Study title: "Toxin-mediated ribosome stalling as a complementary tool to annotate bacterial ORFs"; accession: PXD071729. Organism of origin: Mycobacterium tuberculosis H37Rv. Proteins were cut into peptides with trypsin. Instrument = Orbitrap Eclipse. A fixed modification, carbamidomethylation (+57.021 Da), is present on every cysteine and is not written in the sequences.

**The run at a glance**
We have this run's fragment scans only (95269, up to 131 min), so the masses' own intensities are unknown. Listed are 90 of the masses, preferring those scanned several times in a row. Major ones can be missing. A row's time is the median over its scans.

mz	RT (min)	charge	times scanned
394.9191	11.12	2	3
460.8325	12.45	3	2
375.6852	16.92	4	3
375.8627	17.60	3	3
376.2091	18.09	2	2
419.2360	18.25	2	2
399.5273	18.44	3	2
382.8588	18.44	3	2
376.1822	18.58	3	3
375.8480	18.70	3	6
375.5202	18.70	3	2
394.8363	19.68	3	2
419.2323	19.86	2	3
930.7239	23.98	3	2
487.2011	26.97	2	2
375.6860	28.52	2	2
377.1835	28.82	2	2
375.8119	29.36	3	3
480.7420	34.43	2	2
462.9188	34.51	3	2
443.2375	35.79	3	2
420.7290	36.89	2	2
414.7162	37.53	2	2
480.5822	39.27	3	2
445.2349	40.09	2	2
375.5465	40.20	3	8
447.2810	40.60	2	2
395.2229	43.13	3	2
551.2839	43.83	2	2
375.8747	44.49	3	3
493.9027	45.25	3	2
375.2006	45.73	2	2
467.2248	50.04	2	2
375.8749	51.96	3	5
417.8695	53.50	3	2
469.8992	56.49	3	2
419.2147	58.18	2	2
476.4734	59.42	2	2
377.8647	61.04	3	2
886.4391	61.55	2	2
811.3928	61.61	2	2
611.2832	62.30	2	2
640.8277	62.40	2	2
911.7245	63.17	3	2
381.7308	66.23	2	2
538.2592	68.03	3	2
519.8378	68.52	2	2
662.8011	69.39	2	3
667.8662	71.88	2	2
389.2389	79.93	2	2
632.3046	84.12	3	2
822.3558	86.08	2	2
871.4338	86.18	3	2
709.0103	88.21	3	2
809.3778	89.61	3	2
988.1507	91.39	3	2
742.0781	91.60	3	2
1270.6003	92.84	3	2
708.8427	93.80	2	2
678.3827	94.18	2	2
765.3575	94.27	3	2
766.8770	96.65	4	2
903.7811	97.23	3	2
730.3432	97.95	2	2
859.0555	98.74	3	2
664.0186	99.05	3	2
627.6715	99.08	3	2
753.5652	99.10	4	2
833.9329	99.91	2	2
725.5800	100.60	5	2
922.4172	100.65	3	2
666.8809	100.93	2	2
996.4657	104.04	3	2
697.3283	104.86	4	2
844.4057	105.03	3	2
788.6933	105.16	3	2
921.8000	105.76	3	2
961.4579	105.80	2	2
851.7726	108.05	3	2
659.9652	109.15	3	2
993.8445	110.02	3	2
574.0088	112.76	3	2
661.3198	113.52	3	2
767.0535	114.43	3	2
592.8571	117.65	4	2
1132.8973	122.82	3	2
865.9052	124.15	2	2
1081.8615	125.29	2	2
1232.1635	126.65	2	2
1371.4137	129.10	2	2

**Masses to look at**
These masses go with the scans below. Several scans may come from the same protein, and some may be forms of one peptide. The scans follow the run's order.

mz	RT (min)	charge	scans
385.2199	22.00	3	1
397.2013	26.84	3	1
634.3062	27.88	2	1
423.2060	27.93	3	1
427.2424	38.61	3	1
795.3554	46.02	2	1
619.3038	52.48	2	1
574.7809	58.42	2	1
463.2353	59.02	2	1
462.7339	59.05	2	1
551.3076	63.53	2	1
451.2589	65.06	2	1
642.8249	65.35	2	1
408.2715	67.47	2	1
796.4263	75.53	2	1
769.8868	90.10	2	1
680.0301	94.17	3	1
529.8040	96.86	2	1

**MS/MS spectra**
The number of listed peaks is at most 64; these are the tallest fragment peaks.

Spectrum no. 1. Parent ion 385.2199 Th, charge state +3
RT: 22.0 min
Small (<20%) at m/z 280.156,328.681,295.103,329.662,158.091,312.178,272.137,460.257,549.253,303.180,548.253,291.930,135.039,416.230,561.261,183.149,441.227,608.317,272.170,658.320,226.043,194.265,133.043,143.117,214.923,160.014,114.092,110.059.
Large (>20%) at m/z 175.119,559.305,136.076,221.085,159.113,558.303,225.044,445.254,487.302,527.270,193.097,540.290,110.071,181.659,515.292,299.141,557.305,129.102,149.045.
Plausible peptides: {"RTGTVVVEHR": "99%"}
Annotation: 110.071 = Imm-H, 158.091 = b3++, 175.119 = y1, 312.178 = y2, 416.230 = b4, 441.227 = y3, 487.302 = a5, 515.292 = b5, 540.290 = y4

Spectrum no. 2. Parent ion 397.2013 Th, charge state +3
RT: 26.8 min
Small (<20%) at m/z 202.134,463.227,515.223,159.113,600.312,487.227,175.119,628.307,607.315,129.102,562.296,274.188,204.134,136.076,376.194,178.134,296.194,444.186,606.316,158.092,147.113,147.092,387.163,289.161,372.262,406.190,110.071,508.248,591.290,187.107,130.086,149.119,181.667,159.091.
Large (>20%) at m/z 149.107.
Plausible peptides: {"RDDGAIVSSGGR": "99%"}
Annotation: 158.092 = y1-NH3, 175.119 = y1, 289.161 = y3, 376.194 = y4, 387.163 = b3, 444.186 = b4, 463.227 = y5, 487.227 = a5, 508.248 = b11++, 515.223 = b5, 562.296 = y6, 600.312 = a6, 628.307 = b6

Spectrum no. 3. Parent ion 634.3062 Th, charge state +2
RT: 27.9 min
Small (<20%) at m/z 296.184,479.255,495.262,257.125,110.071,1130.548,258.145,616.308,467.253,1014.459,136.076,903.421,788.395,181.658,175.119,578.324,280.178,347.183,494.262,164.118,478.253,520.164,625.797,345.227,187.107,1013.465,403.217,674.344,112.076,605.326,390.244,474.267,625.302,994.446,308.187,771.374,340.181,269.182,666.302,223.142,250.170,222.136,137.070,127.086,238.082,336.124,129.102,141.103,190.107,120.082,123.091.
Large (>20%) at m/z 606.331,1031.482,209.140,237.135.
Plausible peptides: {"HVQDNAEEAVR": "99%"}
Annotation: 110.071 = Imm-H, 175.119 = y1, 209.140 = a2, 237.135 = b2, 345.227 = y3, 347.183 = b3-H2O, 474.267 = y4, 625.302 = precursor-H2O++, 625.797 = precursor-NH3++, 674.344 = y6, 771.374 = y7-NH3, 788.395 = y7, 903.421 = y8, 1013.465 = y9-H2O, 1014.459 = y9-NH3, 1031.482 = y9, 1130.548 = y10

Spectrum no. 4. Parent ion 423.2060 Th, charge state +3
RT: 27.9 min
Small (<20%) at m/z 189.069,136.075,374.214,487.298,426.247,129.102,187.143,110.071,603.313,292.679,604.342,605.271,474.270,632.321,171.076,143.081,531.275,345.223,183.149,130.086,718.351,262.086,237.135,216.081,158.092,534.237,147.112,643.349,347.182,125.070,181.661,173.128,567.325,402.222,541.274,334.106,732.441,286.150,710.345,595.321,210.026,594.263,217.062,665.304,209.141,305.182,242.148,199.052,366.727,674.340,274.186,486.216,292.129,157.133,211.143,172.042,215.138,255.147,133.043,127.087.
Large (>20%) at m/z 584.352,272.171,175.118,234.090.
The same neutral mass as scan 3, in a different charge state and at about the same time. The peaks in common include scan 3's b2, y1, y3, y4 and y6.
Plausible peptides: {"HVQDNAEEAVR": "99%"}
Annotation: 110.071 = Imm-H, 158.092 = y1-NH3, 175.118 = y1, 209.141 = a2, 237.135 = b2, 274.186 = y2, 345.223 = y3, 347.182 = b3-H2O, 474.270 = y4, 594.263 = b5, 603.313 = y5, 665.304 = b6, 674.340 = y6
Likely interfering peptide: GALAM[Oxidation]DPR (2+), giving 242.148 = b3, 272.171 = y2, 534.237 = y4, 605.271 = y5, 718.351 = y6

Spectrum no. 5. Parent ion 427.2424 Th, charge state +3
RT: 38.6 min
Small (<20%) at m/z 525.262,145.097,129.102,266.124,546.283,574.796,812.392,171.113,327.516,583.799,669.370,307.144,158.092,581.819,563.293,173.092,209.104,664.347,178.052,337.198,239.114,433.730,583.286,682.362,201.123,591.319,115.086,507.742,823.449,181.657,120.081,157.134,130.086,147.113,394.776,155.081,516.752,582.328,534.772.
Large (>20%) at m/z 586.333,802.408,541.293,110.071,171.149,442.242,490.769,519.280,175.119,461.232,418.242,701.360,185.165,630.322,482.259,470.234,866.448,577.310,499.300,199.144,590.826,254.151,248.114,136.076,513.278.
Plausible peptides: {"VVTPPRPDAATR": "99%"}
Annotation: 158.092 = y1-NH3, 171.149 = a2, 175.119 = y1, 199.144 = b2, 327.516 = y9+++, 418.242 = y4, 433.730 = y8-NH3++, 442.242 = y8++, 482.259 = y9-NH3++, 490.769 = y9++, 541.293 = y10++, 563.293 = internal PPRPD, 581.819 = y11-H2O++, 590.826 = y11++, 630.322 = y6, 866.448 = y8-NH3
Likely interfering peptide: IVGAHTDSPNLR (3+), giving 499.300 = y4, 586.333 = y5, 701.360 = y6, 802.408 = y7

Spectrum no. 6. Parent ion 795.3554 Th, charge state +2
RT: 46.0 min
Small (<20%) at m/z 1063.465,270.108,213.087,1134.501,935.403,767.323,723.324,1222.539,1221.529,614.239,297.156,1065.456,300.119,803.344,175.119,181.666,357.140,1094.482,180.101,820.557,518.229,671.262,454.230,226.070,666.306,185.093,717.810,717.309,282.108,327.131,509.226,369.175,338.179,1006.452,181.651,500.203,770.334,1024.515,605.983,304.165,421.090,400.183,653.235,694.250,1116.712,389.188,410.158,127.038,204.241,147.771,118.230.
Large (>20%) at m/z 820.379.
Plausible peptides: {"VGPDSAGADPGPACYR": "99%"}
Annotation: 175.119 = y1, 185.093 = internal PD-CO, 213.087 = internal PD, 270.108 = internal GPD, 282.108 = internal PDS-H2O, 300.119 = internal PDS, 338.179 = y2, 357.140 = internal GPDS, 369.175 = b4, 666.306 = y5, 717.309 = y14++, 717.810 = y14++ M+1, 723.324 = y6, 770.334 = b9, 803.344 = y7-NH3, 820.379 = y7, 935.403 = y8, 1006.452 = y9, 1063.465 = y10, 1134.501 = y11, 1221.529 = y12, 1222.539 = y12 M+1

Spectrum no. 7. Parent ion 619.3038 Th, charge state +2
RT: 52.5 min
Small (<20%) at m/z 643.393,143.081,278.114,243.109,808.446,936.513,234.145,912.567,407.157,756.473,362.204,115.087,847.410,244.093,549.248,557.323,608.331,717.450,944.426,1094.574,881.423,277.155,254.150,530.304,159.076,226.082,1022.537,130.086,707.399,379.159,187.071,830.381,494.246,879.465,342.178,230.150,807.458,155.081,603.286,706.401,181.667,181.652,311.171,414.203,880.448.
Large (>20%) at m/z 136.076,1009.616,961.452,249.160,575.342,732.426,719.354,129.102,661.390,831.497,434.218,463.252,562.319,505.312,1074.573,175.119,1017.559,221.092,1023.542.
Plausible peptides: {"YINQVADQMR": "99%"}
Annotation: 136.076 = Imm-Y, 175.119 = y1, 249.160 = a2, 277.155 = b2, 342.178 = internal NQV, 434.218 = y3, 549.248 = y4, 719.354 = y6, 830.381 = y7-NH3, 847.410 = y7, 944.426 = y8-NH3, 961.452 = y8
Likely interfering peptide: YGGEVAVVTGASK (2+), giving 221.092 = b2, 234.145 = y2, 278.114 = b3, 362.204 = y4, 407.157 = b4, 463.252 = y5, 562.319 = y6, 661.390 = y7, 732.426 = y8, 831.497 = y9, 1017.559 = y11, 1074.573 = y12

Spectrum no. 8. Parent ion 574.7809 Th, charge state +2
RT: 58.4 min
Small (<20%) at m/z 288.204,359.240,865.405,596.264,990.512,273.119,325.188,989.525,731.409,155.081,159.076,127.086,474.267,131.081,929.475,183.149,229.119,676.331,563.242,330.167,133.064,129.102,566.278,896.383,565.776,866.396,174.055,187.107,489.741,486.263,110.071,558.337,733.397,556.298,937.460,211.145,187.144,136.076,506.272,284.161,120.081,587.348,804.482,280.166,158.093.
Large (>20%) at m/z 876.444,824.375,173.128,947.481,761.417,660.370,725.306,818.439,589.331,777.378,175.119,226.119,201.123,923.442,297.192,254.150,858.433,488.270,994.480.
Plausible peptides: {"GPAVVEFNCR": "99%"}
Annotation: 120.081 = Imm-F, 127.086 = a2, 155.081 = b2, 158.093 = y1-NH3, 175.119 = y1, 226.119 = b3, 297.192 = a4, 325.188 = b4, 565.776 = precursor-H2O++, 566.278 = precursor-H2O++ M+1, 596.264 = y4, 725.306 = y5, 824.375 = y6, 923.442 = y7, 994.480 = y8
Likely interfering peptide: TVESGSLDALR (2+), giving 201.123 = b2, 288.204 = y2, 330.167 = b3, 359.240 = y3, 474.267 = y4, 731.409 = y7, 818.439 = y8, 947.481 = y9

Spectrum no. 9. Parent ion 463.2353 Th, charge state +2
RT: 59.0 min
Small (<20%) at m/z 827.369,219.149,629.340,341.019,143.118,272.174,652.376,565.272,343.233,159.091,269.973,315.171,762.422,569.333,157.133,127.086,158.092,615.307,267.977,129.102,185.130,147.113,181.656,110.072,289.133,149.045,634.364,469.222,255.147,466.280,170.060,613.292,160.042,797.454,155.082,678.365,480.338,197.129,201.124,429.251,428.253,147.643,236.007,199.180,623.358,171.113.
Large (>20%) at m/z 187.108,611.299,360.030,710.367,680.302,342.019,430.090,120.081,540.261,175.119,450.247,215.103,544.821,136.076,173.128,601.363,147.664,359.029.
Plausible peptides: {"DVVAAYMR at M+1": "99%"}
Annotation: 136.076 = Imm-Y, 158.092 = y1-NH3, 175.119 = y1, 187.108 = a2, 215.103 = b2, 289.133 = y2-NH3, 469.222 = y3, 540.261 = y4, 611.299 = y5, 710.367 = y6

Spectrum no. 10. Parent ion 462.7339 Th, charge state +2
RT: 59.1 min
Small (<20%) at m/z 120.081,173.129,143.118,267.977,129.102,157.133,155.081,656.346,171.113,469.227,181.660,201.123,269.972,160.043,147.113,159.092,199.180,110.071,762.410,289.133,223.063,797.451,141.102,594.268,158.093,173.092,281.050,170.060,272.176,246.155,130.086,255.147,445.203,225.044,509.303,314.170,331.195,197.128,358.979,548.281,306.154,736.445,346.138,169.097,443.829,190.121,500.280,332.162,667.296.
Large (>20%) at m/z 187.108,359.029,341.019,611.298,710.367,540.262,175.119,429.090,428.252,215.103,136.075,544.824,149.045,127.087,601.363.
Plausible peptides: {"DVVAAYMR": "99%"}
Annotation: 136.075 = Imm-Y, 143.118 = internal VA-CO, 158.093 = y1-NH3, 171.113 = internal VA, 175.119 = y1, 187.108 = a2, 215.103 = b2, 289.133 = y2-NH3, 314.170 = b3, 469.227 = y3, 540.262 = y4, 594.268 = y5-NH3, 611.298 = y5, 710.367 = y6

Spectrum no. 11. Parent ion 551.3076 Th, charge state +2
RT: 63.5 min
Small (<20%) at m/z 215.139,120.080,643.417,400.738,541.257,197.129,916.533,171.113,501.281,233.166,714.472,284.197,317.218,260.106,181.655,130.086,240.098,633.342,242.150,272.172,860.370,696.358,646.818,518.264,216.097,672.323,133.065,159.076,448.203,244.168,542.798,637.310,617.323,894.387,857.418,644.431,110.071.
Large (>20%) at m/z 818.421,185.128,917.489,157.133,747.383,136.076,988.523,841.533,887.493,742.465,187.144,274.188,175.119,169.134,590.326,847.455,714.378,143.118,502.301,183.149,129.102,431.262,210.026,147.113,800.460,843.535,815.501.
Plausible peptides: {"IAVANMANAVK": "99%"}
Annotation: 129.102 = y1-H2O, 130.086 = y1-NH3, 147.113 = y1, 157.133 = a2, 185.128 = b2, 242.150 = internal AVA, 284.197 = b3, 317.218 = y3, 431.262 = y4, 502.301 = y5, 542.798 = precursor-NH3++, 633.342 = y6, 747.383 = y7, 818.421 = y8, 917.489 = y9, 988.523 = y10

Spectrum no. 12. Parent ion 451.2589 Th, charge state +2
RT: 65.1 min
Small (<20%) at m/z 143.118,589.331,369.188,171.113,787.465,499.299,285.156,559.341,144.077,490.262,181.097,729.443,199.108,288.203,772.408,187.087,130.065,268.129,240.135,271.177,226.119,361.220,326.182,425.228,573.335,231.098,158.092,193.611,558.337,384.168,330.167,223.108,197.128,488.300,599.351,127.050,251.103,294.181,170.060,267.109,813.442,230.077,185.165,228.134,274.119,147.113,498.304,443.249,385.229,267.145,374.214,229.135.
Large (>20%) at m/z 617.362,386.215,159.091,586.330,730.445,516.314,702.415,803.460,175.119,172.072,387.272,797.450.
Plausible peptides: {"NGLTEVLR": "99%"}
Annotation: 144.077 = a2, 158.092 = y1-NH3, 172.072 = b2, 175.119 = y1, 267.145 = b3-H2O, 268.129 = b3-NH3, 271.177 = y2-NH3, 285.156 = b3, 288.203 = y2, 330.167 = internal TEV, 385.229 = y7-H2O++, 387.272 = y3, 443.249 = internal LTEV, 498.304 = y4-H2O, 516.314 = y4, 599.351 = y5-H2O, 617.362 = y5, 730.445 = y6, 787.465 = y7
Likely interfering peptide: GAWSLPGGR (2+), giving 386.215 = y4, 499.299 = y5, 586.330 = y6, 772.408 = y7

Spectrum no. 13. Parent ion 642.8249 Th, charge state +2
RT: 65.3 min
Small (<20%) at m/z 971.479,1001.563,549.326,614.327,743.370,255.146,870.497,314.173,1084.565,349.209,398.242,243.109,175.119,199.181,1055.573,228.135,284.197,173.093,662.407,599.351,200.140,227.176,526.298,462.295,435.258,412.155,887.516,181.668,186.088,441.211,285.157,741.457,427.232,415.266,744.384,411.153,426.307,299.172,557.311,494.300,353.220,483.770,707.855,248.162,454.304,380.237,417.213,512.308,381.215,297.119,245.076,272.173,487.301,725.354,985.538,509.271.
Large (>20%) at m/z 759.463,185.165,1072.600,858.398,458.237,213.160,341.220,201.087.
Plausible peptides: {"AELLDEGVPGER": "99%"}
Annotation: 173.093 = a2, 175.119 = y1, 201.087 = b2, 314.173 = b3, 441.211 = y4-NH3, 458.237 = y4, 557.311 = y5, 614.327 = y6, 725.354 = y7-H2O, 743.370 = y7, 858.398 = y8, 971.479 = y9, 1084.565 = y10
Likely interfering peptide: VLANQPISLTTK (2+), giving 213.160 = b2, 248.162 = y2, 284.197 = b3, 349.209 = y3, 398.242 = b4, 462.295 = y4, 526.298 = b5, 549.326 = y5, 662.407 = y6, 759.463 = y7, 887.516 = y8, 1001.563 = y9, 1072.600 = y10

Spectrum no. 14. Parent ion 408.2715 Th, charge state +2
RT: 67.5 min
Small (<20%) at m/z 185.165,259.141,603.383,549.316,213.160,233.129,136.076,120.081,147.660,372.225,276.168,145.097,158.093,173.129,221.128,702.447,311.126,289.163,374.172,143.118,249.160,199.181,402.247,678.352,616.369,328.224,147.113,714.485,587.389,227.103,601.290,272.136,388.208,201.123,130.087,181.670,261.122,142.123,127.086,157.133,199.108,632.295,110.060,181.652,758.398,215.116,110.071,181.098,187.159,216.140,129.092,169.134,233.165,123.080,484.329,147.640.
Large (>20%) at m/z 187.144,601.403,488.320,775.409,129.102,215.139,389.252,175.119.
Plausible peptides: {"TLLVITR": "99%"}
Annotation: 158.093 = y1-NH3, 175.119 = y1, 185.165 = internal LV-CO, 187.144 = a2, 213.160 = internal LV, 215.139 = b2, 259.141 = y2-NH3, 276.168 = y2, 328.224 = b3, 372.225 = y3-NH3, 389.252 = y3, 488.320 = y4, 601.403 = y5, 714.485 = y6

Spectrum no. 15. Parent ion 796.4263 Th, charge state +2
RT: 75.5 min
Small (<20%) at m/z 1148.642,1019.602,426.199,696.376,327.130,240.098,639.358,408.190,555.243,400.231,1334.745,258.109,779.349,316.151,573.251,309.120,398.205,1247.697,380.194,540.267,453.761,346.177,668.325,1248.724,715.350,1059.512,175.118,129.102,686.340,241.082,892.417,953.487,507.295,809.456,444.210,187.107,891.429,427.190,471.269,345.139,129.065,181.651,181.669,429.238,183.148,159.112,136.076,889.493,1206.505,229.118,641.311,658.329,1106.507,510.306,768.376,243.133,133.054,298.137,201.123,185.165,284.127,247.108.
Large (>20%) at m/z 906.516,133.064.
Plausible peptides: {"EQSVEIPLGPAAPQR": "99%"}
Annotation: 159.112 = internal SV-CO, 175.118 = y1, 187.107 = internal SV, 201.123 = internal VE-CO, 229.118 = internal VE, 240.098 = b2-H2O, 241.082 = b2-NH3, 243.133 = internal EI, 258.109 = b2, 298.137 = internal SVE-H2O, 316.151 = internal SVE, 327.130 = b3-H2O, 345.139 = b3, 400.231 = y3, 426.199 = b4-H2O, 427.190 = b4-NH3, 429.238 = internal SVEI, 444.210 = b4, 453.761 = y9++, 471.269 = y4, 507.295 = internal PLGPAA, 510.306 = y10++, 555.243 = b5-H2O, 573.251 = b5, 639.358 = y6, 668.325 = b6-H2O, 686.340 = b6, 696.376 = y7, 809.456 = y8, 889.493 = y9-NH3, 906.516 = y9, 953.487 = b9, 1019.602 = y10, 1148.642 = y11, 1247.697 = y12, 1334.745 = y13

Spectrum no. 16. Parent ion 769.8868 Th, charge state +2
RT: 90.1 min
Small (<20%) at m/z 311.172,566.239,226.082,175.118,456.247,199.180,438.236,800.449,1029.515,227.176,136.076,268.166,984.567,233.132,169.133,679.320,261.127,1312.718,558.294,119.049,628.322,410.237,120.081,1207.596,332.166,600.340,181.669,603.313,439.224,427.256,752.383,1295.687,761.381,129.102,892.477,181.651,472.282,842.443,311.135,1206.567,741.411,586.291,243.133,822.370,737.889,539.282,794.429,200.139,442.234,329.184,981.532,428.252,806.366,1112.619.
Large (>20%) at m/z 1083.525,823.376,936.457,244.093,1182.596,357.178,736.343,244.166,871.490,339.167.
Plausible peptides: {"ENIVFISGIGCSSR": "99%"}
Annotation: 120.081 = Imm-F, 175.118 = y1, 226.082 = b2-H2O, 244.093 = b2, 329.184 = a3, 339.167 = b3-H2O, 357.178 = b3, 428.252 = a4, 438.236 = b4-H2O, 439.224 = b4-NH3, 456.247 = b4, 566.239 = y5, 586.291 = b5-NH3, 603.313 = b5, 679.320 = y6, 736.343 = y7, 761.381 = precursor-NH3++, 823.376 = y8, 842.443 = b8-H2O, 936.457 = y9, 1083.525 = y10, 1182.596 = y11, 1295.687 = y12

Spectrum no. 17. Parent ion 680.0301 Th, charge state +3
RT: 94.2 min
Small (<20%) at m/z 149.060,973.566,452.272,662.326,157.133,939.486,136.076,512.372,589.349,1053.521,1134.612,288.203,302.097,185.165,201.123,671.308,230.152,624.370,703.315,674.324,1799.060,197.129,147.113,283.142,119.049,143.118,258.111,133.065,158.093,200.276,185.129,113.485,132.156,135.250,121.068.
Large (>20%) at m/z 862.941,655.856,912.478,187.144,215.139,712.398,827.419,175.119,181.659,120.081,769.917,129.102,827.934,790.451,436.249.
Plausible peptides: {"TLVADDIPLNDGCLRPLR": "99%"}
Annotation: 158.093 = y1-NH3, 175.119 = y1, 187.144 = a2, 197.129 = b2-H2O, 215.139 = b2, 288.203 = y2, 302.097 = internal ADD, 436.249 = y7++, 655.856 = y11++, 712.398 = y12++, 769.917 = y13++, 827.419 = b15++, 862.941 = y15++, 912.478 = y16++

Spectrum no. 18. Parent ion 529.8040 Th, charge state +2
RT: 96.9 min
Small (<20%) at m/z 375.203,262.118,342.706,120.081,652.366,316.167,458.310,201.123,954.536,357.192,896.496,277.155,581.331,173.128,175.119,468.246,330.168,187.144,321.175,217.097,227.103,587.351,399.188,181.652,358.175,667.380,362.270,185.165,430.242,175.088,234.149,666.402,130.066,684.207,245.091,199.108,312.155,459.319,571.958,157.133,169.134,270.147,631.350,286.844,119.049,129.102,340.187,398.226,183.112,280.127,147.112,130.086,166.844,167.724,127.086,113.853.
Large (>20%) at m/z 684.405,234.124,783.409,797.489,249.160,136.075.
Plausible peptides: {"NFLPELGLR": "99%"}
Annotation: 120.081 = Imm-F, 175.119 = y1, 199.108 = internal PE-CO, 227.103 = internal PE, 234.124 = a2, 245.091 = b2-NH3, 262.118 = b2, 340.187 = internal LPE, 342.706 = y6++, 357.192 = b3-H2O, 358.175 = b3-NH3, 375.203 = b3, 458.310 = y4, 587.351 = y5, 667.380 = y6-NH3, 684.405 = y6, 797.489 = y7

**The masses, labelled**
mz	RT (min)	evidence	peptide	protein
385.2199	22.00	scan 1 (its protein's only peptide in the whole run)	RTGTVVVEHR	Rv0106 (rests on one peptide)
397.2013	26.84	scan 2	RDDGAIVSSGGR	purD
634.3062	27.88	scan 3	HVQDNAEEAVR	oplA
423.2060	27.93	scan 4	HVQDNAEEAVR	oplA
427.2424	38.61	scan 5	VVTPPRPDAATR	oplA
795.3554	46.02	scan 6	VGPDSAGADPGPACYR	oplA
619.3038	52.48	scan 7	YINQVADQMR	oplA
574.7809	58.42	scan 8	GPAVVEFNCR	purD
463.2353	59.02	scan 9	DVVAAYMR at M+1	oplA
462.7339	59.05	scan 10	DVVAAYMR	oplA
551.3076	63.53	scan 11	IAVANMANAVK	oplA
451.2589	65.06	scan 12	NGLTEVLR	korB
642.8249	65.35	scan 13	AELLDEGVPGER	oplA
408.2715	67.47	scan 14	TLLVITR	oplA
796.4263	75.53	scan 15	EQSVEIPLGPAAPQR	oplA
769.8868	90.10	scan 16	ENIVFISGIGCSSR	korB
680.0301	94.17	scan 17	TLVADDIPLNDGCLRPLR	oplA
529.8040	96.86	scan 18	NFLPELGLR	korB

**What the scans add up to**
- Scans 2 and 8: 2 peptides of Phosphoribosylamine--glycine ligase (purD, P9WHM9). These scans cover residues 277-286 and 364-375 of its 422 residues.
- Scans 3, 4, 5, 6, 7, 9, 10, 11, 13, 14, 15 and 17: 10 peptides of Probable 5-oxoprolinase OplA (5-oxo-L-prolinase) (Pyroglutamase) (5-OPASE) (oplA, P95223). These scans cover residues 84-90, 219-228, 335-350, 420-430, 492-506, 520-531, 673-684, 902-920 and 986-1003 of its 1209 residues.
- Scans 12, 16 and 18: 3 peptides of 2-oxoglutarate oxidoreductase subunit KorB (korB, O53181). These scans cover residues 70-78, 80-93 and 215-222 of its 373 residues.